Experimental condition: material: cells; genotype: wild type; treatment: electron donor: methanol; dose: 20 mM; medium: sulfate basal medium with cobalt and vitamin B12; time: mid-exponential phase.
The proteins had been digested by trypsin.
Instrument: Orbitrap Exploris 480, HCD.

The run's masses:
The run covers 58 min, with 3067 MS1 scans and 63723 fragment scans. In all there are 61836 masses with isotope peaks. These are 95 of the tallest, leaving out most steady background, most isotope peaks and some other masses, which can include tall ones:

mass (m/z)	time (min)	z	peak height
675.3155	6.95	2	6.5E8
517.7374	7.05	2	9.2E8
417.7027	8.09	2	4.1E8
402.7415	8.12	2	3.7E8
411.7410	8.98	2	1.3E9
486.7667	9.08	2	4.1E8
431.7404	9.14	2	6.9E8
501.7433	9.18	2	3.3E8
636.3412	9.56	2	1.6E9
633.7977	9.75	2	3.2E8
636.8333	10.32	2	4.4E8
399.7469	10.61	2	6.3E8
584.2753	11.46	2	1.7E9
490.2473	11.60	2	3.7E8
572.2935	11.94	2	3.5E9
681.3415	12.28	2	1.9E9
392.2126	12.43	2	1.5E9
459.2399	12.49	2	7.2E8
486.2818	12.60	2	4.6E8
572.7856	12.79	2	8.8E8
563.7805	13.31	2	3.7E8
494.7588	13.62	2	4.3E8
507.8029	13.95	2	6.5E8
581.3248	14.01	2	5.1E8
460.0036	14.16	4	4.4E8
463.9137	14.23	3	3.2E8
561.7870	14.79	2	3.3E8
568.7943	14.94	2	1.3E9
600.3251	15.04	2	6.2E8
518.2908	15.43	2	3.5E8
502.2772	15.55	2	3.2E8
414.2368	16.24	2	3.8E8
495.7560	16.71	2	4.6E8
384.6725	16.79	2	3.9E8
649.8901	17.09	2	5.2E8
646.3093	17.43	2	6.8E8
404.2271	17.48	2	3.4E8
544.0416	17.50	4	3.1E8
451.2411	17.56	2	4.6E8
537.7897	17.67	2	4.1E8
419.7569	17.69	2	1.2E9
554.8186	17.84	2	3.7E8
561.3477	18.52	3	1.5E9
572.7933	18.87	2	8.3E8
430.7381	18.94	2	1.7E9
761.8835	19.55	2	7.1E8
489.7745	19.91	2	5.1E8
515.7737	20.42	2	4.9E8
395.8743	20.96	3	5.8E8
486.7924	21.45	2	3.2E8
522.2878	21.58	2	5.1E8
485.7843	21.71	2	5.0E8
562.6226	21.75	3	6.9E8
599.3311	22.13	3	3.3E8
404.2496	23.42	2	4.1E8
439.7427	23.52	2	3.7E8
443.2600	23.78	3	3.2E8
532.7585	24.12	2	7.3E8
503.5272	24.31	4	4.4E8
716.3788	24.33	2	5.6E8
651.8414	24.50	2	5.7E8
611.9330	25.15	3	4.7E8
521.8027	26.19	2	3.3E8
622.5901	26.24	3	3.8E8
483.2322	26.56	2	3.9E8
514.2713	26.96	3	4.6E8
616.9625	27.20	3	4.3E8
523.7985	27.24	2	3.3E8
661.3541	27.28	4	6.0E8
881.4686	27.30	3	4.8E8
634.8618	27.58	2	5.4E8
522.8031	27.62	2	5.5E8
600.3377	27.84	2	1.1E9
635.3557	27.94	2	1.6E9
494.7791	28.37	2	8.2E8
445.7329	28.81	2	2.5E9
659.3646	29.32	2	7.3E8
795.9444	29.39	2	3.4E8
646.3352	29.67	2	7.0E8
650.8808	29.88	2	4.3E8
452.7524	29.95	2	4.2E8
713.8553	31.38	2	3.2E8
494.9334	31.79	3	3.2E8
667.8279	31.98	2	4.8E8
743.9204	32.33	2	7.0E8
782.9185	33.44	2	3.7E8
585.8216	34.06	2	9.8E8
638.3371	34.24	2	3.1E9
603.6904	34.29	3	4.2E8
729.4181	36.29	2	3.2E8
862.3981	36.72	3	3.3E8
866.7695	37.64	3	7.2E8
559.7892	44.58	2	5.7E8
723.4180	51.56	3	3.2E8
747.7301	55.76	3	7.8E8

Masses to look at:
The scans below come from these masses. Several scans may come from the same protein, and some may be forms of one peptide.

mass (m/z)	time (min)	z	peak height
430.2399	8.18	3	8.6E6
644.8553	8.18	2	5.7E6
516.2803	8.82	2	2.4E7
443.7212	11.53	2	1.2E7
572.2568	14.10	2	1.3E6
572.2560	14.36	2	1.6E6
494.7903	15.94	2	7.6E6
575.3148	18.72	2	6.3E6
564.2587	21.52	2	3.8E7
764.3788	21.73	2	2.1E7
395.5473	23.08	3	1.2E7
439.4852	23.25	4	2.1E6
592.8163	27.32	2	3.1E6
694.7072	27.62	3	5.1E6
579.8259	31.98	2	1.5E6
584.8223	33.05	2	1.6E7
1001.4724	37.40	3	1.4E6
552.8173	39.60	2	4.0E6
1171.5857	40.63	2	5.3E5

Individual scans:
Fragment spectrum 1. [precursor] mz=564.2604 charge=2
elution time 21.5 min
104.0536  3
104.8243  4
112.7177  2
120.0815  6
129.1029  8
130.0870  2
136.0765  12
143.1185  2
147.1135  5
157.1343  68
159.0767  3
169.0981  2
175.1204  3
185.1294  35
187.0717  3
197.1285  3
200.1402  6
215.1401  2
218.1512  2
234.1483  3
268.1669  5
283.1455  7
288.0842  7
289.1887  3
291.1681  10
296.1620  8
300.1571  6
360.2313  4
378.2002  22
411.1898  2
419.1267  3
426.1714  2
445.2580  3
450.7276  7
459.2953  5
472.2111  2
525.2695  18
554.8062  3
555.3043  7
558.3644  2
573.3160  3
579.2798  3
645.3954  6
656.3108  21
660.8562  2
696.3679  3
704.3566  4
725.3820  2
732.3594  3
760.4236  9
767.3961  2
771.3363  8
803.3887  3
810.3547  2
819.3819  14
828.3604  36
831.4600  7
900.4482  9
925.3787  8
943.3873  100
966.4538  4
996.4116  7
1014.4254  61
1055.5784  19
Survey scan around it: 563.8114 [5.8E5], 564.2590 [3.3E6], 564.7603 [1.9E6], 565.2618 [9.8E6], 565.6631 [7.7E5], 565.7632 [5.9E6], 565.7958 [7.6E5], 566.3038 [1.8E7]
Interpretation: LADGDMFSGSK
Conf.: secure, 99%
Protein: Outer membrane protein assembly factor BamA (bamA, A0A4P6HHS7, Solidesulfovibrio carbinolicus)
Labelled peaks:
104.0536  3 "M immonium"
104.8243  4 "?"
112.7177  2 "?"
120.0815  6 "F immonium"
129.1029  8 "y1-18"
130.0870  2 "y1-17"
136.0765  12 "?"
143.1185  2 "?"
147.1135  5 "y1"
157.1343  68 "a2"
159.0767  3 "AD-28 internal"
169.0981  2 "?"
175.1204  3 "?"
185.1294  35 "b2"
187.0717  3 "AD internal"
197.1285  3 "?"
200.1402  6 "?"
215.1401  2 "?"
218.1512  2 "?"
234.1483  3 "y2"
268.1669  5 "?"
283.1455  7 "?"
288.0842  7 "DGD internal"
289.1887  3 "?"
291.1681  10 "y3"
296.1620  8 "?"
300.1571  6 "b3"
360.2313  4 "?"
378.2002  22 "y4"
411.1898  2 "?"
419.1267  3 "DGDM internal"
426.1714  2 "?"
445.2580  3 "?"
450.7276  7 "?"
459.2953  5 "?"
472.2111  2 "b5"
525.2695  18 "y5"
554.8062  3 "?"
555.3043  7 "?"
558.3644  2 "?"
573.3160  3 "?"
579.2798  3 "?"
645.3954  6 "?"
656.3108  21 "y6"
660.8562  2 "?"
696.3679  3 "?"
704.3566  4 "?"
725.3820  2 "?"
732.3594  3 "?"
760.4236  9 "?"
767.3961  2 "?"
771.3363  8 "y7"
803.3887  3 "?"
810.3547  2 "y8-18"
819.3819  14 "?"
828.3604  36 "y8"
831.4600  7 "?"
900.4482  9 "?"
925.3787  8 "y9-18"
943.3873  100 "y9"
966.4538  4 "?"
996.4116  7 "y10-18"
1014.4254  61 "y10"
1055.5784  19 "?"

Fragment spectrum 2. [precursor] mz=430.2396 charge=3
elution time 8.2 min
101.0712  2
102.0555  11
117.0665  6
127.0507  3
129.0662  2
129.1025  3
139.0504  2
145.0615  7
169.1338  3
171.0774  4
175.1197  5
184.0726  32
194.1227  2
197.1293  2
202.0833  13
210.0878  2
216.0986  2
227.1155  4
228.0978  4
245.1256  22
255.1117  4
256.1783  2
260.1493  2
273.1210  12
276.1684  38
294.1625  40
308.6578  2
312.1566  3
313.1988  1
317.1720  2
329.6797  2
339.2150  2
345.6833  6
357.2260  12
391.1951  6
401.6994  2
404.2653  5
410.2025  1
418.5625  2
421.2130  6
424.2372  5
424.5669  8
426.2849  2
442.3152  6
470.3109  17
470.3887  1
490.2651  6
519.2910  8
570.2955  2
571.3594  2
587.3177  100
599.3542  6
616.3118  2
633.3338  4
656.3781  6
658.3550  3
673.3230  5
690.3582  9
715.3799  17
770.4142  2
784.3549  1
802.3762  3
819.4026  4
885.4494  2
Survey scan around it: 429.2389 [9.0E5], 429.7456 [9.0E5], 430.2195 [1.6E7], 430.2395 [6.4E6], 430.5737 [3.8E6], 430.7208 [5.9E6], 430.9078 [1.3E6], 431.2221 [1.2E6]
Interpretation: RVTIEGNDKTR
Conf.: secure, 99%
Protein: Outer membrane protein assembly factor BamA (bamA, A0A4P6HHS7, Solidesulfovibrio carbinolicus)
Labelled peaks:
101.0712  2 "?"
102.0555  11 "E immonium"
117.0665  6 "?"
127.0507  3 "?"
129.0662  2 "?"
129.1025  3 "?"
139.0504  2 "?"
145.0615  7 "?"
169.1338  3 "?"
171.0774  4 "?"
175.1197  5 "y1"
184.0726  32 "?"
194.1227  2 "y3-17^2+"
197.1293  2 "?"
202.0833  13 "?"
210.0878  2 "?"
216.0986  2 "?"
227.1155  4 "?"
228.0978  4 "?"
245.1256  22 "?"
255.1117  4 "?"
256.1783  2 "b2"
260.1493  2 "y4^2+"
273.1210  12 "?"
276.1684  38 "y2"
294.1625  40 "?"
308.6578  2 "y5-17^2+"
312.1566  3 "?"
313.1988  1 "?"
317.1720  2 "y5^2+"
329.6797  2 "?"
339.2150  2 "b3-18"
345.6833  6 "y6^2+"
357.2260  12 "b3"
391.1951  6 "?"
401.6994  2 "?"
404.2653  5 "y3"
410.2025  1 "y7^2+"
418.5625  2 "?"
421.2130  6 "?"
424.2372  5 "precursor-18^3+"
424.5669  8 "precursor-17^3+"
426.2849  2 "?"
442.3152  6 "a4"
470.3109  17 "b4"
470.3887  1 "?"
490.2651  6 "?"
519.2910  8 "y4"
570.2955  2 "?"
571.3594  2 "a5"
587.3177  100 "?"
599.3542  6 "b5"
616.3118  2 "y5-17"
633.3338  4 "y5"
656.3781  6 "b6"
658.3550  3 "?"
673.3230  5 "y6-17"
690.3582  9 "y6"
715.3799  17 "?"
770.4142  2 "b7"
784.3549  1 "?"
802.3762  3 "y7-17"
819.4026  4 "y7"
885.4494  2 "b8"
Another precursor seems to contribute: GSGAPVDTR (2+), giving b2 145.0615, b3 202.0833, b4 273.1210, y3 391.1951, y4 490.2651, y5 587.3177, y6 658.3550, y7 715.3799

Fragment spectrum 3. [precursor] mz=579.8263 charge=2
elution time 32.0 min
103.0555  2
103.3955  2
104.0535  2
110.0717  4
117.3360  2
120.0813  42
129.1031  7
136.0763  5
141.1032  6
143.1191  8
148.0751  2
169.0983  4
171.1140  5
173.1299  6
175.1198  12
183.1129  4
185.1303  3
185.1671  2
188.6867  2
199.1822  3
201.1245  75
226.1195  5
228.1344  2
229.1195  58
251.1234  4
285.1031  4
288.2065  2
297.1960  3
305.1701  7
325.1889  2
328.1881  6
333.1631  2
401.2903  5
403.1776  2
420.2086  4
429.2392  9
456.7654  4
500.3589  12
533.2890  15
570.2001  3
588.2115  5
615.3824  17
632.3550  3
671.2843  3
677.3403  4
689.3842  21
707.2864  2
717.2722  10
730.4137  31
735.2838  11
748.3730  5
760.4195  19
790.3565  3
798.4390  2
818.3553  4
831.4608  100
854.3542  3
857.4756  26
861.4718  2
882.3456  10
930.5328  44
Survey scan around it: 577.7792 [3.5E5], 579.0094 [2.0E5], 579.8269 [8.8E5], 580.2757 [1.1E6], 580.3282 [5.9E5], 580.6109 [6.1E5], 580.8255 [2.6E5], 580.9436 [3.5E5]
Interpretation: no peptide assigned

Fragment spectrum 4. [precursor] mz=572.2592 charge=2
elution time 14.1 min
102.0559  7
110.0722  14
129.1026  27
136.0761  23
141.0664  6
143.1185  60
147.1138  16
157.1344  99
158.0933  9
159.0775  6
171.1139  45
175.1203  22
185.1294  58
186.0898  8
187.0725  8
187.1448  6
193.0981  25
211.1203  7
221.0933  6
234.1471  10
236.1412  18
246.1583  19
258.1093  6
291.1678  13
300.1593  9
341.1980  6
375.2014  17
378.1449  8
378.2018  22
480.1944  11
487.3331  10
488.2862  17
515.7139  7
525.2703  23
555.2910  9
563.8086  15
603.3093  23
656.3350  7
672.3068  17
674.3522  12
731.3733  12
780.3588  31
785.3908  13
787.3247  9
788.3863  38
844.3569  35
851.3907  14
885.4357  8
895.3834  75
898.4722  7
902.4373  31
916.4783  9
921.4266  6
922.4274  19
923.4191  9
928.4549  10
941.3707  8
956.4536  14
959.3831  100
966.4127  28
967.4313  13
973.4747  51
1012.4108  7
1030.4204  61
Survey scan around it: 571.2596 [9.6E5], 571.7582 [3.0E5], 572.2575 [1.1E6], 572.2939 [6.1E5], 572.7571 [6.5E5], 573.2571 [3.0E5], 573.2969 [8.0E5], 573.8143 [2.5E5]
Relative to scan 1, this peptide measures about 16.00 Da heavier. Shared peaks include that scan's b2, b3, y1, y2, y3, y4 and y5. Shifted by that mass: scan 1's y6 to 672.3068, y8 to 844.3569, y9 to 959.3831, y10 to 1030.4204.
Interpretation: LADGDM(ox)FSGSK
Conf.: secure, 99%
Protein: Outer membrane protein assembly factor BamA (bamA, A0A4P6HHS7, Solidesulfovibrio carbinolicus)
Labelled peaks:
102.0559  7 "?"
110.0722  14 "?"
129.1026  27 "y1-18"
136.0761  23 "?"
141.0664  6 "?"
143.1185  60 "?"
147.1138  16 "y1"
157.1344  99 "a2"
158.0933  9 "?"
159.0775  6 "?"
171.1139  45 "?"
175.1203  22 "?"
185.1294  58 "b2"
186.0898  8 "?"
187.0725  8 "?"
187.1448  6 "?"
193.0981  25 "?"
211.1203  7 "?"
221.0933  6 "?"
234.1471  10 "y2"
236.1412  18 "?"
246.1583  19 "?"
258.1093  6 "?"
291.1678  13 "y3"
300.1593  9 "b3"
341.1980  6 "?"
375.2014  17 "?"
378.1449  8 "?"
378.2018  22 "y4"
480.1944  11 "y9^2+"
487.3331  10 "?"
488.2862  17 "?"
515.7139  7 "y10^2+"
525.2703  23 "y5"
555.2910  9 "?"
563.8086  15 "?"
603.3093  23 "?"
656.3350  7 "?"
672.3068  17 "y6"
674.3522  12 "?"
731.3733  12 "?"
780.3588  31 "y8-64"
785.3908  13 "?"
787.3247  9 "?"
788.3863  38 "?"
844.3569  35 "y8"
851.3907  14 "?"
885.4357  8 "?"
895.3834  75 "y9-64"
898.4722  7 "?"
902.4373  31 "?"
916.4783  9 "?"
921.4266  6 "?"
922.4274  19 "?"
923.4191  9 "?"
928.4549  10 "?"
941.3707  8 "y9-18"
956.4536  14 "?"
959.3831  100 "y9"
966.4127  28 "?"
967.4313  13 "?"
973.4747  51 "?"
1012.4108  7 "y10-18"
1030.4204  61 "y10"
Another precursor seems to contribute: AVANGQDIEAR (2+), giving b2 171.1139, y1 175.1203, y2 246.1583, y3 375.2014, y4 488.2862, y5 603.3093, y6 731.3733, y8 902.4373, y9 973.4747

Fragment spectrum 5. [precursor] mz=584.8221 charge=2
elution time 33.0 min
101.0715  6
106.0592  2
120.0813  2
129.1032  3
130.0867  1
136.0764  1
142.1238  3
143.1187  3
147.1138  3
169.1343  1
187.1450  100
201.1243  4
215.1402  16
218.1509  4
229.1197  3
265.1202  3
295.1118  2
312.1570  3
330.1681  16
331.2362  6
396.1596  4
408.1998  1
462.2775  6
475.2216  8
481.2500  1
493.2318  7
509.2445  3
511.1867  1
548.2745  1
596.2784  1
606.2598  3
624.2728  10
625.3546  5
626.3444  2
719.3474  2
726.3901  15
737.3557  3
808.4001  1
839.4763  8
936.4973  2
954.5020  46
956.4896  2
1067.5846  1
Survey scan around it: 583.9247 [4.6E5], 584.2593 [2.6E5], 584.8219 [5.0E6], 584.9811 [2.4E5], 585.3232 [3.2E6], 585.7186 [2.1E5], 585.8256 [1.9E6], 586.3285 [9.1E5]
Interpretation: TIDITYMIAK
Conf.: secure, 99%
Protein: Outer membrane protein assembly factor BamA (bamA, A0A4P6HHS7, Solidesulfovibrio carbinolicus)
Labelled peaks:
101.0715  6 "?"
106.0592  2 "?"
120.0813  2 "?"
129.1032  3 "y1-18"
130.0867  1 "y1-17"
136.0764  1 "Y immonium"
142.1238  3 "?"
143.1187  3 "?"
147.1138  3 "y1"
169.1343  1 "?"
187.1450  100 "a2"
201.1243  4 "y2-17"
215.1402  16 "b2"
218.1509  4 "y2"
229.1197  3 "ID internal"
265.1202  3 "TY internal"
295.1118  2 "YM internal"
312.1570  3 "b3-18"
330.1681  16 "b3"
331.2362  6 "y3"
396.1596  4 "TYM internal"
408.1998  1 "YMI internal"
462.2775  6 "y4"
475.2216  8 "?"
481.2500  1 "?"
493.2318  7 "DITY internal"
509.2445  3 "ITYM internal"
511.1867  1 "?"
548.2745  1 "?"
596.2784  1 "?"
606.2598  3 "?"
624.2728  10 "?"
625.3546  5 "?"
626.3444  2 "?"
719.3474  2 "?"
726.3901  15 "y6"
737.3557  3 "?"
808.4001  1 "?"
839.4763  8 "y7"
936.4973  2 "y8-18"
954.5020  46 "y8"
956.4896  2 "?"
1067.5846  1 "y9"

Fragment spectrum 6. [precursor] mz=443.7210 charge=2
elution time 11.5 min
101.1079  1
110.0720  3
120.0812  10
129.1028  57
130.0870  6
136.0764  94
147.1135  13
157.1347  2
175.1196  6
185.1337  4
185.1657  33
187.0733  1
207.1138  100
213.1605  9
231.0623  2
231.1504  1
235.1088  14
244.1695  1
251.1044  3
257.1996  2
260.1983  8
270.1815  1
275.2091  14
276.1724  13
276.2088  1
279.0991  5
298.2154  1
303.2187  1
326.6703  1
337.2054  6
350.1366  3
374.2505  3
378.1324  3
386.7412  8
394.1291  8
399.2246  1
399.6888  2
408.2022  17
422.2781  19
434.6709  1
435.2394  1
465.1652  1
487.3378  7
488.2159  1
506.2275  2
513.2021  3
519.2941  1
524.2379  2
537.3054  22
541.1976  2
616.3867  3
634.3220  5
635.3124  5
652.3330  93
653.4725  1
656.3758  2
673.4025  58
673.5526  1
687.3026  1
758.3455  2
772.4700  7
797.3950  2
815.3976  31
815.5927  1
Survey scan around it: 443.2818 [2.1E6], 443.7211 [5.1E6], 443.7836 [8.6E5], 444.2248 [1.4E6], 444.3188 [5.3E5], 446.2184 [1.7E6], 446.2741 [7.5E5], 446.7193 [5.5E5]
Interpretation: AYDDFKK
Conf.: secure, 99%
Protein: Outer membrane protein assembly factor BamA (bamA, A0A4P6HHS7, Solidesulfovibrio carbinolicus)
Labelled peaks:
101.1079  1 "K immonium"
110.0720  3 "?"
120.0812  10 "F immonium"
129.1028  57 "y1-18"
130.0870  6 "y1-17"
136.0764  94 "Y immonium"
147.1135  13 "y1"
157.1347  2 "?"
175.1196  6 "?"
185.1337  4 "?"
185.1657  33 "?"
187.0733  1 "?"
207.1138  100 "a2"
213.1605  9 "?"
231.0623  2 "DD internal"
231.1504  1 "?"
235.1088  14 "b2"
244.1695  1 "?"
251.1044  3 "YD-28 internal"
257.1996  2 "y2-18"
260.1983  8 "?"
270.1815  1 "?"
275.2091  14 "y2"
276.1724  13 "FK internal"
276.2088  1 "?"
279.0991  5 "YD internal"
298.2154  1 "?"
303.2187  1 "?"
326.6703  1 "y5^2+"
337.2054  6 "?"
350.1366  3 "b3"
374.2505  3 "?"
378.1324  3 "DDF internal"
386.7412  8 "?"
394.1291  8 "YDD internal"
399.2246  1 "?"
399.6888  2 "y6-17^2+"
408.2022  17 "y6^2+"
422.2781  19 "y3"
434.6709  1 "?"
435.2394  1 "?"
465.1652  1 "b4"
487.3378  7 "?"
488.2159  1 "?"
506.2275  2 "DDFK internal"
513.2021  3 "?"
519.2941  1 "y4-18"
524.2379  2 "?"
537.3054  22 "y4"
541.1976  2 "YDDF internal"
616.3867  3 "?"
634.3220  5 "y5-18"
635.3124  5 "y5-17"
652.3330  93 "y5"
653.4725  1 "?"
656.3758  2 "?"
673.4025  58 "?"
673.5526  1 "?"
687.3026  1 "?"
758.3455  2 "?"
772.4700  7 "?"
797.3950  2 "?"
815.3976  31 "y6"
815.5927  1 "?"
Another precursor seems to contribute: LVGEIAKR (2+), giving y1 175.1196, b2 213.1605, b3 270.1815, y3 374.2505, b4 399.2246, y4 487.3378, y6 673.4025, y7 772.4700

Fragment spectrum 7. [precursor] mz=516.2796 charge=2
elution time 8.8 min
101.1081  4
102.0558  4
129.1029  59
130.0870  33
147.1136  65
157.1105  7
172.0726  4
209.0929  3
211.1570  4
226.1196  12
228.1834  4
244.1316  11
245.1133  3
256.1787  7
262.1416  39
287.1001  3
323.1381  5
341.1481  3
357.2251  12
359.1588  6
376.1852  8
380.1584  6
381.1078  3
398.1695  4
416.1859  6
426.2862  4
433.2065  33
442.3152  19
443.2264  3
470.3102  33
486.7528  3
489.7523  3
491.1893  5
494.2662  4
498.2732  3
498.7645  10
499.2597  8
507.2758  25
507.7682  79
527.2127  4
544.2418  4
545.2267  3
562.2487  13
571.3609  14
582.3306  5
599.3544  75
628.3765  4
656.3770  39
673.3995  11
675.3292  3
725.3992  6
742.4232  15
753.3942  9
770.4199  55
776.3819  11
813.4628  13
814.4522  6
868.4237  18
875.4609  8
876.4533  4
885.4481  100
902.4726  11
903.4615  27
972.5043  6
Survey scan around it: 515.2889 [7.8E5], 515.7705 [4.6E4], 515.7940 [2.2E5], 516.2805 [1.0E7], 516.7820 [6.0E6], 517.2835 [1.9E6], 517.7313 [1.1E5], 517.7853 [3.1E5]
Relative to scan 2, this peptide measures about 257.15 Da lighter. Shared peaks include that scan's b2, b3, b4, b5, b6, b7 and b8. Moved by the same mass: scan 2's y3 to 147.1136 (y1 here), y4 to 262.1416 (y2 here), y5 to 376.1852 (y3 here), y6 to 433.2065 (y4 here), y7 to 562.2487 (y5 here).
Interpretation: RVTIEGNDK
Conf.: secure, 99%
Protein: Outer membrane protein assembly factor BamA (bamA, A0A4P6HHS7, Solidesulfovibrio carbinolicus)
Labelled peaks:
101.1081  4 "K immonium"
102.0558  4 "E immonium"
129.1029  59 "y1-18"
130.0870  33 "y1-17"
147.1136  65 "y1"
157.1105  7 "?"
172.0726  4 "GN internal"
209.0929  3 "?"
211.1570  4 "?"
226.1196  12 "?"
228.1834  4 "a2"
244.1316  11 "y2-18"
245.1133  3 "y2-17"
256.1787  7 "b2"
262.1416  39 "y2"
287.1001  3 "GND internal"
323.1381  5 "?"
341.1481  3 "?"
357.2251  12 "b3"
359.1588  6 "y3-17"
376.1852  8 "y3"
380.1584  6 "?"
381.1078  3 "?"
398.1695  4 "?"
416.1859  6 "?"
426.2862  4 "?"
433.2065  33 "y4"
442.3152  19 "a4"
443.2264  3 "b8^2+"
470.3102  33 "b4"
486.7528  3 "?"
489.7523  3 "?"
491.1893  5 "?"
494.2662  4 "?"
498.2732  3 "?"
498.7645  10 "?"
499.2597  8 "?"
507.2758  25 "precursor-18^2+"
507.7682  79 "precursor-17^2+"
527.2127  4 "?"
544.2418  4 "y5-18"
545.2267  3 "y5-17"
562.2487  13 "y5"
571.3609  14 "a5"
582.3306  5 "b5-17"
599.3544  75 "b5"
628.3765  4 "a6"
656.3770  39 "b6"
673.3995  11 "?"
675.3292  3 "y6"
725.3992  6 "?"
742.4232  15 "a7"
753.3942  9 "b7-17"
770.4199  55 "b7"
776.3819  11 "y7"
813.4628  13 "?"
814.4522  6 "?"
868.4237  18 "b8-17"
875.4609  8 "?"
876.4533  4 "?"
885.4481  100 "b8"
902.4726  11 "?"
903.4615  27 "?"
972.5043  6 "?"

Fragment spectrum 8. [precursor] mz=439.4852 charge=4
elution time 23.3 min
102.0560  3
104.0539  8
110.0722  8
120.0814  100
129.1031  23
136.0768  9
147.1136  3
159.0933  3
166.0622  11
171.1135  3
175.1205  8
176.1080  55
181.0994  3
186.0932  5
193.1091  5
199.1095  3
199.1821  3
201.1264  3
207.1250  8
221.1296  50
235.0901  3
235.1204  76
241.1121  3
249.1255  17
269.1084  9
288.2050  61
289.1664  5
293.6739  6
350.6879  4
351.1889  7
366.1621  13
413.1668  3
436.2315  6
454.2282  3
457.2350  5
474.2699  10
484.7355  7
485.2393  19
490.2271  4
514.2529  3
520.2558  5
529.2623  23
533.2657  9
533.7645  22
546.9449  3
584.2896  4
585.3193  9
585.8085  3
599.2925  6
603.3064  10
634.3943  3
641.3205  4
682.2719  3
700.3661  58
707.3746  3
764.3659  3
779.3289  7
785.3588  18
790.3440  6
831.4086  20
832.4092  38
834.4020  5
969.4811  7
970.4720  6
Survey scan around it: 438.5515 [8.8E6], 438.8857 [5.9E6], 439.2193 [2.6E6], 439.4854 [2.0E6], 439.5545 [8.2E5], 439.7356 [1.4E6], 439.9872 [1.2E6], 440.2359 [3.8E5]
Interpretation: VKLDELSGKGEYFNR
Conf.: secure, 99%
Protein: Outer membrane protein assembly factor BamA (bamA, A0A4P6HHS7, Solidesulfovibrio carbinolicus)
Labelled peaks:
102.0560  3 "E immonium"
104.0539  8 "?"
110.0722  8 "?"
120.0814  100 "F immonium"
129.1031  23 "?"
136.0768  9 "Y immonium"
147.1136  3 "?"
159.0933  3 "?"
166.0622  11 "?"
171.1135  3 "?"
175.1205  8 "y1"
176.1080  55 "?"
181.0994  3 "?"
186.0932  5 "?"
193.1091  5 "?"
199.1095  3 "?"
199.1821  3 "?"
201.1264  3 "?"
207.1250  8 "?"
221.1296  50 "?"
235.0901  3 "?"
235.1204  76 "?"
241.1121  3 "?"
249.1255  17 "?"
269.1084  9 "?"
288.2050  61 "?"
289.1664  5 "y2"
293.6739  6 "?"
350.6879  4 "?"
351.1889  7 "?"
366.1621  13 "?"
413.1668  3 "?"
436.2315  6 "y3"
454.2282  3 "?"
457.2350  5 "y7^2+"
474.2699  10 "?"
484.7355  7 "?"
485.2393  19 "?"
490.2271  4 "?"
514.2529  3 "?"
520.2558  5 "y9-18^2+"
529.2623  23 "y9^2+"
533.2657  9 "?"
533.7645  22 "?"
546.9449  3 "?"
584.2896  4 "?"
585.3193  9 "b5"
585.8085  3 "y10^2+"
599.2925  6 "y4"
603.3064  10 "?"
634.3943  3 "?"
641.3205  4 "y11-18^2+"
682.2719  3 "?"
700.3661  58 "?"
707.3746  3 "?"
764.3659  3 "y13^2+"
779.3289  7 "?"
785.3588  18 "y6"
790.3440  6 "?"
831.4086  20 "?"
832.4092  38 "?"
834.4020  5 "?"
969.4811  7 "?"
970.4720  6 "y8"

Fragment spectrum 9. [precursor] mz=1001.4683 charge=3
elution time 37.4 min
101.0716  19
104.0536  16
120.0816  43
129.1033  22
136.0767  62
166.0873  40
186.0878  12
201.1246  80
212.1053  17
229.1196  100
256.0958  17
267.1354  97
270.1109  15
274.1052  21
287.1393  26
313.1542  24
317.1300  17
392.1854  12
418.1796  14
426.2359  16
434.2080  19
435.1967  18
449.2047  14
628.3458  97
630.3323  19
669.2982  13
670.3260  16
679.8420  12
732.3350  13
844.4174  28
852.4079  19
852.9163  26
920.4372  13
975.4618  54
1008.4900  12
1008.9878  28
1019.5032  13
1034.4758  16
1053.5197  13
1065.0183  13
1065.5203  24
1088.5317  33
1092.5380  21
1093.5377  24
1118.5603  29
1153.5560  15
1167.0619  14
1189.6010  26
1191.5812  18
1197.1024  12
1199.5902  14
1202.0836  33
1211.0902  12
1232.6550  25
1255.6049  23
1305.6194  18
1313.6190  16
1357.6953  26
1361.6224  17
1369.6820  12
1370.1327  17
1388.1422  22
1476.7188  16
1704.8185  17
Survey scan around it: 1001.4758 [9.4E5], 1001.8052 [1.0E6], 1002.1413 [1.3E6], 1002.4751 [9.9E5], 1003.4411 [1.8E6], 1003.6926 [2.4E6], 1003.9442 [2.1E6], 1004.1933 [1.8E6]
Interpretation: VEYGYGLDADKHNLQPSQIGFSMGQTF
Conf.: probable, 90%
Protein: Outer membrane protein assembly factor BamA (bamA, A0A4P6HHS7, Solidesulfovibrio carbinolicus)
Labelled peaks:
101.0716  19 "Q immonium"
104.0536  16 "M immonium"
120.0816  43 "F immonium"
129.1033  22 "?"
136.0767  62 "Y immonium"
166.0873  40 "y1"
186.0878  12 "GQ internal"
201.1246  80 "a2"
212.1053  17 "?"
229.1196  100 "b2"
256.0958  17 "?"
267.1354  97 "y2"
270.1109  15 "?"
274.1052  21 "?"
287.1393  26 "GQT internal"
313.1542  24 "QPS internal"
317.1300  17 "MGQ internal"
392.1854  12 "b3"
418.1796  14 "MGQT internal"
426.2359  16 "LQPS internal"
434.2080  19 "y4-18"
435.1967  18 "y4-17"
449.2047  14 "b4"
628.3458  97 "?"
630.3323  19 "PSQIGF internal"
669.2982  13 "b6"
670.3260  16 "?"
679.8420  12 "?"
732.3350  13 "?"
844.4174  28 "?"
852.4079  19 "b15^2+"
852.9163  26 "b15^2+ isotope"
920.4372  13 "?"
975.4618  54 "?"
1008.4900  12 "b18^2+"
1008.9878  28 "y18-18^2+"
1019.5032  13 "?"
1034.4758  16 "?"
1053.5197  13 "y19^2+"
1065.0183  13 "b19^2+"
1065.5203  24 "b19^2+ isotope"
1088.5317  33 "?"
1092.5380  21 "?"
1093.5377  24 "b20^2+"
1118.5603  29 "?"
1153.5560  15 "?"
1167.0619  14 "b21^2+"
1189.6010  26 "?"
1191.5812  18 "?"
1197.1024  12 "?"
1199.5902  14 "?"
1202.0836  33 "b22-17^2+"
1211.0902  12 "?"
1232.6550  25 "?"
1255.6049  23 "?"
1305.6194  18 "?"
1313.6190  16 "?"
1357.6953  26 "?"
1361.6224  17 "?"
1369.6820  12 "?"
1370.1327  17 "?"
1388.1422  22 "?"
1476.7188  16 "?"
1704.8185  17 "?"

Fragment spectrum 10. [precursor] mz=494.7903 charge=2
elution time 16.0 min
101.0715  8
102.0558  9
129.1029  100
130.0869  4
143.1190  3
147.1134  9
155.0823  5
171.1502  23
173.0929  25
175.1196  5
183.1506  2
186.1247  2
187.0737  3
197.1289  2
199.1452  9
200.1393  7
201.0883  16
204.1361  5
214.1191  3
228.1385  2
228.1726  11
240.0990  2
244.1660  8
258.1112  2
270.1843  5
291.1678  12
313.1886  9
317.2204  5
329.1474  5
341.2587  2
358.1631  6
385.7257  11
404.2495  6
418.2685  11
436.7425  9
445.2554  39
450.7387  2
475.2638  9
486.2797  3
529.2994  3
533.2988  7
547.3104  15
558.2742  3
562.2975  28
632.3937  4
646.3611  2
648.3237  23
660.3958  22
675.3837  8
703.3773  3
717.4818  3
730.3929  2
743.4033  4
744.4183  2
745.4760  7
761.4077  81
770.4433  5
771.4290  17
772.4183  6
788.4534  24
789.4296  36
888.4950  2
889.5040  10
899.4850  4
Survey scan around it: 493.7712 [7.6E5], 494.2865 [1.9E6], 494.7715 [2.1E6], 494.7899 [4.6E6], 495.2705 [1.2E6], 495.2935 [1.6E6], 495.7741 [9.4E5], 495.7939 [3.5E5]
Interpretation: VKLDELSGK
Conf.: secure, 99%
Protein: Outer membrane protein assembly factor BamA (bamA, A0A4P6HHS7, Solidesulfovibrio carbinolicus)
Labelled peaks:
101.0715  8 "?"
102.0558  9 "E immonium"
129.1029  100 "y1-18"
130.0869  4 "y1-17"
143.1190  3 "?"
147.1134  9 "y1"
155.0823  5 "?"
171.1502  23 "?"
173.0929  25 "?"
175.1196  5 "?"
183.1506  2 "?"
186.1247  2 "y2-18"
187.0737  3 "?"
197.1289  2 "?"
199.1452  9 "?"
200.1393  7 "?"
201.0883  16 "?"
204.1361  5 "y2"
214.1191  3 "?"
228.1385  2 "?"
228.1726  11 "b2"
240.0990  2 "?"
244.1660  8 "?"
258.1112  2 "?"
270.1843  5 "?"
291.1678  12 "y3"
313.1886  9 "?"
317.2204  5 "?"
329.1474  5 "?"
341.2587  2 "b3"
358.1631  6 "LDE internal"
385.7257  11 "?"
404.2495  6 "y4"
418.2685  11 "?"
436.7425  9 "y8-17^2+"
445.2554  39 "y8^2+"
450.7387  2 "?"
475.2638  9 "?"
486.2797  3 "precursor-17^2+"
529.2994  3 "?"
533.2988  7 "y5"
547.3104  15 "?"
558.2742  3 "?"
562.2975  28 "?"
632.3937  4 "?"
646.3611  2 "?"
648.3237  23 "y6"
660.3958  22 "?"
675.3837  8 "?"
703.3773  3 "?"
717.4818  3 "?"
730.3929  2 "?"
743.4033  4 "y7-18"
744.4183  2 "?"
745.4760  7 "?"
761.4077  81 "y7"
770.4433  5 "?"
771.4290  17 "?"
772.4183  6 "?"
788.4534  24 "?"
789.4296  36 "?"
888.4950  2 "?"
889.5040  10 "y8"
899.4850  4 "?"
Another precursor seems to contribute: VVNISGGVSR (2+), giving y1 175.1196, b2 199.1452, b3 313.1886, y5 475.2638, y6 562.2975, y7 675.3837, y8 789.4296, y9 888.4950

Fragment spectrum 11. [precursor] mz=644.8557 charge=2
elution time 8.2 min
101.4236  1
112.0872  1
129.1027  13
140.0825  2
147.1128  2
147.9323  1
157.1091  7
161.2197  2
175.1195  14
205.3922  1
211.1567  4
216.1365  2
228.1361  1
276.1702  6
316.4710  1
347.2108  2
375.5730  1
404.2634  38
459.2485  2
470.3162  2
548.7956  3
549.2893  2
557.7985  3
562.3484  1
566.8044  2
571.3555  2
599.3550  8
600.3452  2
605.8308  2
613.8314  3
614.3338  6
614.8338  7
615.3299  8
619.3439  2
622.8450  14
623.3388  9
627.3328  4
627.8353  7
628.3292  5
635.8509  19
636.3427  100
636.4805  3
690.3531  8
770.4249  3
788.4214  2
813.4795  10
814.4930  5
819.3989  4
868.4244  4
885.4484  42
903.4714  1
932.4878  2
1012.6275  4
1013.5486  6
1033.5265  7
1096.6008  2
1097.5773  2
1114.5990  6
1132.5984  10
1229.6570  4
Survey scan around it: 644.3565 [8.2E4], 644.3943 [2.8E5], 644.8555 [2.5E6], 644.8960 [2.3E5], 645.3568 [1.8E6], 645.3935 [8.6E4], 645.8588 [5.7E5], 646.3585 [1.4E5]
Same neutral mass as scan 2, at another charge and at about the same time. Shared peaks include that scan's b5, b7, b8, y1, y2, y3, y6 and y7.
Interpretation: RVTIEGNDKTR
Conf.: secure, 99%
Protein: Outer membrane protein assembly factor BamA (bamA, A0A4P6HHS7, Solidesulfovibrio carbinolicus)
Labelled peaks:
101.4236  1 "?"
112.0872  1 "R-17 immonium"
129.1027  13 "?"
140.0825  2 "?"
147.1128  2 "?"
147.9323  1 "?"
157.1091  7 "y1-18"
161.2197  2 "?"
175.1195  14 "y1"
205.3922  1 "?"
211.1567  4 "?"
216.1365  2 "?"
228.1361  1 "?"
276.1702  6 "y2"
316.4710  1 "?"
347.2108  2 "?"
375.5730  1 "?"
404.2634  38 "y3"
459.2485  2 "?"
470.3162  2 "b4"
548.7956  3 "b10-18^2+"
549.2893  2 "b10-17^2+"
557.7985  3 "b10^2+"
562.3484  1 "?"
566.8044  2 "y10^2+"
571.3555  2 "a5"
599.3550  8 "b5"
600.3452  2 "?"
605.8308  2 "?"
613.8314  3 "?"
614.3338  6 "?"
614.8338  7 "?"
615.3299  8 "y5-18"
619.3439  2 "?"
622.8450  14 "?"
623.3388  9 "?"
627.3328  4 "?"
627.8353  7 "?"
628.3292  5 "?"
635.8509  19 "precursor-18^2+"
636.3427  100 "precursor-17^2+"
636.4805  3 "?"
690.3531  8 "y6"
770.4249  3 "b7"
788.4214  2 "?"
813.4795  10 "?"
814.4930  5 "?"
819.3989  4 "y7"
868.4244  4 "b8-17"
885.4484  42 "b8"
903.4714  1 "?"
932.4878  2 "y8"
1012.6275  4 "?"
1013.5486  6 "b9"
1033.5265  7 "y9"
1096.6008  2 "b10-18"
1097.5773  2 "b10-17"
1114.5990  6 "b10"
1132.5984  10 "y10"
1229.6570  4 "?"

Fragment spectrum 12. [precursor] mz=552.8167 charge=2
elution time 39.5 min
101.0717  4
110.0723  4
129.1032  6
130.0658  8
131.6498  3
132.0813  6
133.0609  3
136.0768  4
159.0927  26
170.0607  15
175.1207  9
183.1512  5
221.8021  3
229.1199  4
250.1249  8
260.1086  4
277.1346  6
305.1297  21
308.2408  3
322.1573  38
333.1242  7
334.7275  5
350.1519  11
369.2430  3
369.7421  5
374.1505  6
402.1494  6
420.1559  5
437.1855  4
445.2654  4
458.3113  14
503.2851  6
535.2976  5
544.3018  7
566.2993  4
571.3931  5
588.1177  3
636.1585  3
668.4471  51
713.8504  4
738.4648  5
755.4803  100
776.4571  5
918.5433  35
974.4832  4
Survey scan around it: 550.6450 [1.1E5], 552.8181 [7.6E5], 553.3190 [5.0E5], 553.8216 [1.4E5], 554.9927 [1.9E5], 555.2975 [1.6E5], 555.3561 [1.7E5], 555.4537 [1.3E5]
Interpretation: WYSPLGLIR
Conf.: secure, 99%
Protein: Outer membrane protein assembly factor BamA (bamA, A0A4P6HHS7, Solidesulfovibrio carbinolicus)
Labelled peaks:
101.0717  4 "?"
110.0723  4 "?"
129.1032  6 "?"
130.0658  8 "?"
131.6498  3 "?"
132.0813  6 "?"
133.0609  3 "?"
136.0768  4 "Y immonium"
159.0927  26 "W immonium"
170.0607  15 "?"
175.1207  9 "y1"
183.1512  5 "?"
221.8021  3 "?"
229.1199  4 "?"
250.1249  8 "?"
260.1086  4 "?"
277.1346  6 "?"
305.1297  21 "?"
308.2408  3 "?"
322.1573  38 "a2"
333.1242  7 "?"
334.7275  5 "y6^2+"
350.1519  11 "b2"
369.2430  3 "y7-18^2+"
369.7421  5 "?"
374.1505  6 "?"
402.1494  6 "?"
420.1559  5 "?"
437.1855  4 "b3"
445.2654  4 "?"
458.3113  14 "y4"
503.2851  6 "?"
535.2976  5 "?"
544.3018  7 "precursor-17^2+"
566.2993  4 "?"
571.3931  5 "y5"
588.1177  3 "?"
636.1585  3 "?"
668.4471  51 "y6"
713.8504  4 "?"
738.4648  5 "?"
755.4803  100 "y7"
776.4571  5 "?"
918.5433  35 "y8"
974.4832  4 "?"

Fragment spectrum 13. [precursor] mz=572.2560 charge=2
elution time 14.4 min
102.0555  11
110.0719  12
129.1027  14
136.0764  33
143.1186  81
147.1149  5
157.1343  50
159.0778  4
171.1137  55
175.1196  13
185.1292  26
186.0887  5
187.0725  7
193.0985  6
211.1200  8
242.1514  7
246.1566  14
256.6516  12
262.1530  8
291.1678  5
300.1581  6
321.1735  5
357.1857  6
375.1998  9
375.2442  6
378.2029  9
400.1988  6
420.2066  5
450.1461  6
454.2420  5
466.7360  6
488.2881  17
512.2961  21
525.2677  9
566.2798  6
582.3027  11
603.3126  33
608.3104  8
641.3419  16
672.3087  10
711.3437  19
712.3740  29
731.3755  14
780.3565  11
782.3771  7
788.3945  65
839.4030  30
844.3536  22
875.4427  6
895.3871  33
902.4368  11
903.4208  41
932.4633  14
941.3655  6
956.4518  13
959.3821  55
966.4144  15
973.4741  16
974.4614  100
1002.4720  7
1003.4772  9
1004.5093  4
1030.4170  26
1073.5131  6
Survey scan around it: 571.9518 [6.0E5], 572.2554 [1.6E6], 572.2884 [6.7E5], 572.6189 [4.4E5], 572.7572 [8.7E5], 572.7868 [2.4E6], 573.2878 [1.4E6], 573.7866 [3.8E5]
Same precursor as scan 4 and at about the same time. Shared peaks include scan 4's y1, y3, y4, y5, y6, y8, y9 and y10.
Interpretation: LADGDM(ox)FSGSK
Conf.: secure, 99%
Protein: Outer membrane protein assembly factor BamA (bamA, A0A4P6HHS7, Solidesulfovibrio carbinolicus)
Labelled peaks:
102.0555  11 "?"
110.0719  12 "?"
129.1027  14 "y1-18"
136.0764  33 "?"
143.1186  81 "?"
147.1149  5 "y1"
157.1343  50 "a2"
159.0778  4 "?"
171.1137  55 "?"
175.1196  13 "?"
185.1292  26 "b2"
186.0887  5 "?"
187.0725  7 "?"
193.0985  6 "?"
211.1200  8 "?"
242.1514  7 "?"
246.1566  14 "?"
256.6516  12 "?"
262.1530  8 "?"
291.1678  5 "y3"
300.1581  6 "b3"
321.1735  5 "?"
357.1857  6 "?"
375.1998  9 "?"
375.2442  6 "?"
378.2029  9 "y4"
400.1988  6 "?"
420.2066  5 "?"
450.1461  6 "?"
454.2420  5 "?"
466.7360  6 "?"
488.2881  17 "?"
512.2961  21 "?"
525.2677  9 "y5"
566.2798  6 "?"
582.3027  11 "?"
603.3126  33 "?"
608.3104  8 "y6-64"
641.3419  16 "?"
672.3087  10 "y6"
711.3437  19 "?"
712.3740  29 "?"
731.3755  14 "?"
780.3565  11 "y8-64"
782.3771  7 "?"
788.3945  65 "?"
839.4030  30 "?"
844.3536  22 "y8"
875.4427  6 "?"
895.3871  33 "y9-64"
902.4368  11 "?"
903.4208  41 "?"
932.4633  14 "?"
941.3655  6 "y9-18"
956.4518  13 "?"
959.3821  55 "y9"
966.4144  15 "y10-64"
973.4741  16 "?"
974.4614  100 "?"
1002.4720  7 "?"
1003.4772  9 "?"
1004.5093  4 "?"
1030.4170  26 "y10"
1073.5131  6 "?"
Another precursor seems to contribute: ARPEQEAGYAEHLSR (3+), giving y1 175.1196, y2 262.1530, b4 454.2420, y4 512.2961, b5 582.3027, y5 641.3419, b6 711.3437, y6 712.3740, b8 839.4030, y7 875.4427, y8 932.4633, b9 1002.4720, b10 1073.5131

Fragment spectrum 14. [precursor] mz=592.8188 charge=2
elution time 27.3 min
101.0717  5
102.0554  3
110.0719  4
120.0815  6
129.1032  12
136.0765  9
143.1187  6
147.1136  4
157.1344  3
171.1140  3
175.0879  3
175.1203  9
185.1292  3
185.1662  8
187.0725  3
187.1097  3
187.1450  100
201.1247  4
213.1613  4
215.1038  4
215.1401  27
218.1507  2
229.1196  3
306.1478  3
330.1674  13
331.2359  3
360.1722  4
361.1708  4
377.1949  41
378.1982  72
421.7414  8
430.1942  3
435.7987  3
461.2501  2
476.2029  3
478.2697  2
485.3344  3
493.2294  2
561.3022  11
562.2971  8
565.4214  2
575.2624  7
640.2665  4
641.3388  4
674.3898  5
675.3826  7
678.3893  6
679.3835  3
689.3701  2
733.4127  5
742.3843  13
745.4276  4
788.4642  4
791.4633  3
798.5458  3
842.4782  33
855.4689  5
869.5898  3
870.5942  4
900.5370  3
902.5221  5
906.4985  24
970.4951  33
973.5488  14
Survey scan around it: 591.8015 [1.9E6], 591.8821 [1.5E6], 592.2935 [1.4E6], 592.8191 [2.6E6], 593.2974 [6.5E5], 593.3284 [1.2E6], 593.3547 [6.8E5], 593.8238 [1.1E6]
Relative to scan 5, the neutral mass is about 15.99 Da heavier. Shared peaks include that scan's b2, b3, y1, y2 and y3. Moved by the same mass: that scan's y4 to 478.2697, y6 to 742.3843, y7 to 855.4689, y8 to 970.4951.
Interpretation: TIDITYM(ox)IAK
Conf.: secure, 99%
Protein: Outer membrane protein assembly factor BamA (bamA, A0A4P6HHS7, Solidesulfovibrio carbinolicus)
Labelled peaks:
101.0717  5 "?"
102.0554  3 "?"
110.0719  4 "?"
120.0815  6 "?"
129.1032  12 "y1-18"
136.0765  9 "Y immonium"
143.1187  6 "?"
147.1136  4 "y1"
157.1344  3 "?"
171.1140  3 "?"
175.0879  3 "?"
175.1203  9 "?"
185.1292  3 "?"
185.1662  8 "?"
187.0725  3 "?"
187.1097  3 "?"
187.1450  100 "a2"
201.1247  4 "y2-17"
213.1613  4 "?"
215.1038  4 "?"
215.1401  27 "b2"
218.1507  2 "y2"
229.1196  3 "?"
306.1478  3 "?"
330.1674  13 "b3"
331.2359  3 "y3"
360.1722  4 "?"
361.1708  4 "?"
377.1949  41 "?"
378.1982  72 "?"
421.7414  8 "?"
430.1942  3 "?"
435.7987  3 "?"
461.2501  2 "y4-17"
476.2029  3 "?"
478.2697  2 "y4"
485.3344  3 "?"
493.2294  2 "DITY internal"
561.3022  11 "?"
562.2971  8 "?"
565.4214  2 "?"
575.2624  7 "?"
640.2665  4 "?"
641.3388  4 "y5"
674.3898  5 "?"
675.3826  7 "?"
678.3893  6 "y6-64"
679.3835  3 "?"
689.3701  2 "?"
733.4127  5 "?"
742.3843  13 "y6"
745.4276  4 "?"
788.4642  4 "?"
791.4633  3 "?"
798.5458  3 "?"
842.4782  33 "?"
855.4689  5 "y7"
869.5898  3 "?"
870.5942  4 "?"
900.5370  3 "?"
902.5221  5 "?"
906.4985  24 "y8-64"
970.4951  33 "y8"
973.5488  14 "?"

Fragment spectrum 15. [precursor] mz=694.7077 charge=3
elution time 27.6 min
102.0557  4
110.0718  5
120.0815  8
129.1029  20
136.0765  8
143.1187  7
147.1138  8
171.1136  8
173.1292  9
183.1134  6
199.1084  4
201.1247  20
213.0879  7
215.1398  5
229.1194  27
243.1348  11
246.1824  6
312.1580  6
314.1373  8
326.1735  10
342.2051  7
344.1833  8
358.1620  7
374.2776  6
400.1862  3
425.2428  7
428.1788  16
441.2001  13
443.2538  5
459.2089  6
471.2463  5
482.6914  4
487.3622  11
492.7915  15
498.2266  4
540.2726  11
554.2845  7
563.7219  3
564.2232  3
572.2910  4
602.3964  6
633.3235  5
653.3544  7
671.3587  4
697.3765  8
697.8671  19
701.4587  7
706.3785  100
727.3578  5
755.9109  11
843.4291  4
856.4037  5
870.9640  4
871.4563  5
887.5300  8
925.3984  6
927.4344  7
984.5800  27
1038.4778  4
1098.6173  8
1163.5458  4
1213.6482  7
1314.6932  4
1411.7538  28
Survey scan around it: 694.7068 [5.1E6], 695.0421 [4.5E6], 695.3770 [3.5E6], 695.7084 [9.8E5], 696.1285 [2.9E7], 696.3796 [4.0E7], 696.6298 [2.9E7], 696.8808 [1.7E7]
Interpretation: IDIETVPTDNPGEVDIKVK
Conf.: secure, 99%
Protein: Outer membrane protein assembly factor BamA (bamA, A0A4P6HHS7, Solidesulfovibrio carbinolicus)
Labelled peaks:
102.0557  4 "E immonium"
110.0718  5 "?"
120.0815  8 "?"
129.1029  20 "y1-18"
136.0765  8 "?"
143.1187  7 "?"
147.1138  8 "y1"
171.1136  8 "PT-28 internal"
173.1292  9 "?"
183.1134  6 "?"
199.1084  4 "PT internal"
201.1247  20 "a2"
213.0879  7 "?"
215.1398  5 "IE-28 internal"
229.1194  27 "b2"
243.1348  11 "IE internal"
246.1824  6 "y2"
312.1580  6 "?"
314.1373  8 "PTD internal"
326.1735  10 "IET-18 internal"
342.2051  7 "b3"
344.1833  8 "IET internal"
358.1620  7 "DIE internal"
374.2776  6 "y3"
400.1862  3 "?"
425.2428  7 "?"
428.1788  16 "PTDN internal"
441.2001  13 "?"
443.2538  5 "a4"
459.2089  6 "DIET internal"
471.2463  5 "b4"
482.6914  4 "?"
487.3622  11 "y4"
492.7915  15 "y9^2+"
498.2266  4 "?"
540.2726  11 "?"
554.2845  7 "b5-18"
563.7219  3 "?"
564.2232  3 "?"
572.2910  4 "b5"
602.3964  6 "y5"
633.3235  5 "?"
653.3544  7 "b6-18"
671.3587  4 "b6"
697.3765  8 "y13-18^2+"
697.8671  19 "y13-17^2+"
701.4587  7 "y6"
706.3785  100 "y13^2+"
727.3578  5 "?"
755.9109  11 "y14^2+"
843.4291  4 "?"
856.4037  5 "?"
870.9640  4 "y16^2+"
871.4563  5 "?"
887.5300  8 "y8"
925.3984  6 "?"
927.4344  7 "?"
984.5800  27 "y9"
1038.4778  4 "?"
1098.6173  8 "y10"
1163.5458  4 "?"
1213.6482  7 "y11"
1314.6932  4 "y12"
1411.7538  28 "y13"

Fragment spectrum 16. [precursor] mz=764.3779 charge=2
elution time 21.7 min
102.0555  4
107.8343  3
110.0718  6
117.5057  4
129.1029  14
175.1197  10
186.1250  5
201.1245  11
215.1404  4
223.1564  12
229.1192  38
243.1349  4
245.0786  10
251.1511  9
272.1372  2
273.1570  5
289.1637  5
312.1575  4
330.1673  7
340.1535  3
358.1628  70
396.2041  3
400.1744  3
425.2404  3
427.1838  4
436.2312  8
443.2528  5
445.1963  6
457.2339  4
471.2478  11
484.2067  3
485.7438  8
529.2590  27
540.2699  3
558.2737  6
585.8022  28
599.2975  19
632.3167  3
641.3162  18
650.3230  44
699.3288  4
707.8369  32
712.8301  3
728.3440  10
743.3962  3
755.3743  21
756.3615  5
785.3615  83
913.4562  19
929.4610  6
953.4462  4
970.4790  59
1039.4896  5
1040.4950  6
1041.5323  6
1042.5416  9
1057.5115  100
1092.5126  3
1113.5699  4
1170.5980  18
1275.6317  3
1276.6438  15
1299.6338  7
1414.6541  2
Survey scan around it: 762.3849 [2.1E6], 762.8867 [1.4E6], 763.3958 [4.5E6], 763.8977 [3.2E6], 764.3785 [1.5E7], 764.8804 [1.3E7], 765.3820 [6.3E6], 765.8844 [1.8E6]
Against scan 8, this peptide measures about 227.17 Da lighter. Recurring here: scan 8's y2, y3, y4, y6, y7^2+, y8, y9^2+ and y10^2+.
Interpretation: LDELSGKGEYFNR
Conf.: secure, 99%
Protein: Outer membrane protein assembly factor BamA (bamA, A0A4P6HHS7, Solidesulfovibrio carbinolicus)
Labelled peaks:
102.0555  4 "E immonium"
107.8343  3 "?"
110.0718  6 "?"
117.5057  4 "?"
129.1029  14 "?"
175.1197  10 "y1"
186.1250  5 "GK internal"
201.1245  11 "a2"
215.1404  4 "EL-28 internal"
223.1564  12 "?"
229.1192  38 "b2"
243.1349  4 "EL internal"
245.0786  10 "DE internal"
251.1511  9 "?"
272.1372  2 "y2-17"
273.1570  5 "SGK internal"
289.1637  5 "y2"
312.1575  4 "?"
330.1673  7 "a3"
340.1535  3 "b3-18"
358.1628  70 "b3"
396.2041  3 "?"
400.1744  3 "?"
425.2404  3 "?"
427.1838  4 "?"
436.2312  8 "y3"
443.2528  5 "a4"
445.1963  6 "DELS internal"
457.2339  4 "y7^2+"
471.2478  11 "b4"
484.2067  3 "?"
485.7438  8 "y8^2+"
529.2590  27 "y9^2+"
540.2699  3 "b5-18"
558.2737  6 "?"
585.8022  28 "y10^2+"
599.2975  19 "y4"
632.3167  3 "?"
641.3162  18 "y11-18^2+"
650.3230  44 "y11^2+"
699.3288  4 "y12-17^2+"
707.8369  32 "y12^2+"
712.8301  3 "?"
728.3440  10 "y5"
743.3962  3 "b7"
755.3743  21 "precursor-18^2+"
756.3615  5 "?"
785.3615  83 "y6"
913.4562  19 "y7"
929.4610  6 "b9"
953.4462  4 "y8-17"
970.4790  59 "y8"
1039.4896  5 "?"
1040.4950  6 "?"
1041.5323  6 "?"
1042.5416  9 "?"
1057.5115  100 "y9"
1092.5126  3 "?"
1113.5699  4 "?"
1170.5980  18 "y10"
1275.6317  3 "?"
1276.6438  15 "?"
1299.6338  7 "y11"
1414.6541  2 "y12"

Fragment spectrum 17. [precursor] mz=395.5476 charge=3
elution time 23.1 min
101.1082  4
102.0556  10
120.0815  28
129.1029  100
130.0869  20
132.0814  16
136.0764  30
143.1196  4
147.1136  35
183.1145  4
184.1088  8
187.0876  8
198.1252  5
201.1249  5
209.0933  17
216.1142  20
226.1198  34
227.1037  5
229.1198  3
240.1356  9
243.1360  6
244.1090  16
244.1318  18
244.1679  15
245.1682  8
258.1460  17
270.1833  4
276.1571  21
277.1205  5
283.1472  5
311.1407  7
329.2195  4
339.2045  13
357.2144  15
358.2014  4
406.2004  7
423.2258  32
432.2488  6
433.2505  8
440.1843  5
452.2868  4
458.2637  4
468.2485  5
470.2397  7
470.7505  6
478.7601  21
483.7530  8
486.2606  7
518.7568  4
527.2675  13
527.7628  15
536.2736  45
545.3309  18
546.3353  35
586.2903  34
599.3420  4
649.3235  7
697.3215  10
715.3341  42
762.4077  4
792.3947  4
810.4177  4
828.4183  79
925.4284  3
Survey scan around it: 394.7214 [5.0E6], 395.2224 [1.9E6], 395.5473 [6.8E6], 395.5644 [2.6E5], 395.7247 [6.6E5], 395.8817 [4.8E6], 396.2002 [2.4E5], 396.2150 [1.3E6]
Interpretation: LDKLEYFEK
Conf.: secure, 99%
Protein: Outer membrane protein assembly factor BamA (bamA, A0A4P6HHS7, Solidesulfovibrio carbinolicus)
Labelled peaks:
101.1082  4 "K immonium"
102.0556  10 "E immonium"
120.0815  28 "F immonium"
129.1029  100 "y1-18"
130.0869  20 "y1-17"
132.0814  16 "?"
136.0764  30 "Y immonium"
143.1196  4 "?"
147.1136  35 "y1"
183.1145  4 "?"
184.1088  8 "?"
187.0876  8 "?"
198.1252  5 "?"
201.1249  5 "a2"
209.0933  17 "?"
216.1142  20 "?"
226.1198  34 "?"
227.1037  5 "?"
229.1198  3 "b2"
240.1356  9 "?"
243.1360  6 "LE internal"
244.1090  16 "?"
244.1318  18 "DK internal"
244.1679  15 "?"
245.1682  8 "?"
258.1460  17 "y2-18"
270.1833  4 "?"
276.1571  21 "y2"
277.1205  5 "FE internal"
283.1472  5 "YF-28 internal"
311.1407  7 "YF internal"
329.2195  4 "a3"
339.2045  13 "b3-18"
357.2144  15 "b3"
358.2014  4 "?"
406.2004  7 "y3-17"
423.2258  32 "y3"
432.2488  6 "?"
433.2505  8 "?"
440.1843  5 "EYF internal"
452.2868  4 "b4-18"
458.2637  4 "?"
468.2485  5 "?"
470.2397  7 "?"
470.7505  6 "?"
478.7601  21 "y7^2+"
483.7530  8 "?"
486.2606  7 "DKLE internal"
518.7568  4 "?"
527.2675  13 "y8-18^2+"
527.7628  15 "y8-17^2+"
536.2736  45 "y8^2+"
545.3309  18 "?"
546.3353  35 "?"
586.2903  34 "y4"
599.3420  4 "b5"
649.3235  7 "?"
697.3215  10 "y5-18"
715.3341  42 "y5"
762.4077  4 "b6"
792.3947  4 "?"
810.4177  4 "?"
828.4183  79 "y6"
925.4284  3 "?"

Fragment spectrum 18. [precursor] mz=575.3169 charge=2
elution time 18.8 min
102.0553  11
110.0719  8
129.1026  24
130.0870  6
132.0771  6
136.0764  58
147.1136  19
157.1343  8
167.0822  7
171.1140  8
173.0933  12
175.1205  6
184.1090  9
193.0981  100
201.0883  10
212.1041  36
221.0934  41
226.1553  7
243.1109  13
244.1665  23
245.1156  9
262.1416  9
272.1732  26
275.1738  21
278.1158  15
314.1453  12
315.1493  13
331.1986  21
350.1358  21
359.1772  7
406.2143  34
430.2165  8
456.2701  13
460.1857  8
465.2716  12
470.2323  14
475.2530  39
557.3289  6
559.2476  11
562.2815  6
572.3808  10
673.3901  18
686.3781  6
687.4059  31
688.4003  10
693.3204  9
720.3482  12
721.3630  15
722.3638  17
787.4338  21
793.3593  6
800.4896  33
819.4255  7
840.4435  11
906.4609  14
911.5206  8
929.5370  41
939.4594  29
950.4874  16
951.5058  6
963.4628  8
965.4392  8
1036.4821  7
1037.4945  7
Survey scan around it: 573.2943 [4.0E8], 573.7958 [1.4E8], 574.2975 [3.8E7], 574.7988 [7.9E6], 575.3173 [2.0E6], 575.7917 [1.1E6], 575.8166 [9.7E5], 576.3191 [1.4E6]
Interpretation: GYELDKISPK
Conf.: secure, 99%
Protein: Outer membrane protein assembly factor BamA (bamA, A0A4P6HHS7, Solidesulfovibrio carbinolicus)
Labelled peaks:
102.0553  11 "E immonium"
110.0719  8 "?"
129.1026  24 "y1-18"
130.0870  6 "y1-17"
132.0771  6 "?"
136.0764  58 "Y immonium"
147.1136  19 "y1"
157.1343  8 "?"
167.0822  7 "?"
171.1140  8 "?"
173.0933  12 "?"
175.1205  6 "?"
184.1090  9 "?"
193.0981  100 "a2"
201.0883  10 "?"
212.1041  36 "?"
221.0934  41 "b2"
226.1553  7 "y2-18"
243.1109  13 "?"
244.1665  23 "y2"
245.1156  9 "?"
262.1416  9 "?"
272.1732  26 "?"
275.1738  21 "?"
278.1158  15 "?"
314.1453  12 "?"
315.1493  13 "?"
331.1986  21 "y3"
350.1358  21 "b3"
359.1772  7 "?"
406.2143  34 "?"
430.2165  8 "?"
456.2701  13 "y8-18^2+"
460.1857  8 "?"
465.2716  12 "y8^2+"
470.2323  14 "?"
475.2530  39 "?"
557.3289  6 "?"
559.2476  11 "?"
562.2815  6 "?"
572.3808  10 "y5"
673.3901  18 "?"
686.3781  6 "?"
687.4059  31 "y6"
688.4003  10 "?"
693.3204  9 "?"
720.3482  12 "?"
721.3630  15 "?"
722.3638  17 "?"
787.4338  21 "?"
793.3593  6 "?"
800.4896  33 "y7"
819.4255  7 "b7"
840.4435  11 "?"
906.4609  14 "b8"
911.5206  8 "y8-18"
929.5370  41 "y8"
939.4594  29 "?"
950.4874  16 "?"
951.5058  6 "?"
963.4628  8 "?"
965.4392  8 "?"
1036.4821  7 "?"
1037.4945  7 "?"

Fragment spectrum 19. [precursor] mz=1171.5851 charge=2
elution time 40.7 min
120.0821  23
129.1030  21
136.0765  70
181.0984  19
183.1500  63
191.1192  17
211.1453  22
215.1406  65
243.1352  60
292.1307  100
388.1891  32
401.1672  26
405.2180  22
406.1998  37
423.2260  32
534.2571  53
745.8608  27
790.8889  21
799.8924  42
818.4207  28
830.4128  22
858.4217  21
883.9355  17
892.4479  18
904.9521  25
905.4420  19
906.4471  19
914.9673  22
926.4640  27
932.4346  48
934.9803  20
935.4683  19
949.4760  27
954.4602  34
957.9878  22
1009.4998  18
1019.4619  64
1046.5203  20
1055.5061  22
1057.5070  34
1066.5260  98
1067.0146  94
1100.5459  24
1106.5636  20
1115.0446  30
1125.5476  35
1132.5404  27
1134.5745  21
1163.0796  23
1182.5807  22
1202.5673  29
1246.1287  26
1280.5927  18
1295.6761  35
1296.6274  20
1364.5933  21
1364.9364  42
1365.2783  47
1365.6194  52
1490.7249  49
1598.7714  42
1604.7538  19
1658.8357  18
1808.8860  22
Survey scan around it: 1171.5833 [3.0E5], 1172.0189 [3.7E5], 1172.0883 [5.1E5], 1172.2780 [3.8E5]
Interpretation: unidentified

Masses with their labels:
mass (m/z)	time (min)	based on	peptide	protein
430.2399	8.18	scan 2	RVTIEGNDKTR	bamA
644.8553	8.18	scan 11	RVTIEGNDKTR	bamA
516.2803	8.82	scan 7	RVTIEGNDK	bamA
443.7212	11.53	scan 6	AYDDFKK	bamA
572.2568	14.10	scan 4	LADGDM(ox)FSGSK	bamA
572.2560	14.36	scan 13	LADGDM(ox)FSGSK	bamA
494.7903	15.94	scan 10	VKLDELSGK	bamA
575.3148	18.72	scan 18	GYELDKISPK	bamA
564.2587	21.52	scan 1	LADGDMFSGSK	bamA
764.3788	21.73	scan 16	LDELSGKGEYFNR	bamA
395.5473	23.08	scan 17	LDKLEYFEK	bamA
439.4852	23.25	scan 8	VKLDELSGKGEYFNR	bamA
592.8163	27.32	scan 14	TIDITYM(ox)IAK	bamA
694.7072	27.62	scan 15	IDIETVPTDNPGEVDIKVK	bamA
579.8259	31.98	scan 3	unlabelled	-
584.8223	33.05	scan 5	TIDITYMIAK	bamA
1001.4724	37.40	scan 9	VEYGYGLDADKHNLQPSQIGFSMGQTF	bamA
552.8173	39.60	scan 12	WYSPLGLIR	bamA
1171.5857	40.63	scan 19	unlabelled	-

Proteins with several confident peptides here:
- Scans 1, 2, 4, 5, 6, 7, 8, 9, 10, 11, 12, 13, 14, 15, 16, 17 and 18: 13 peptides of Outer membrane protein assembly factor BamA (bamA, A0A4P6HHS7, Solidesulfovibrio carbinolicus). These scans cover residues 421-435, 471-480, 488-498, 508-518, 526-553, 631-637, 780-789 and 851-886 of its 886 residues.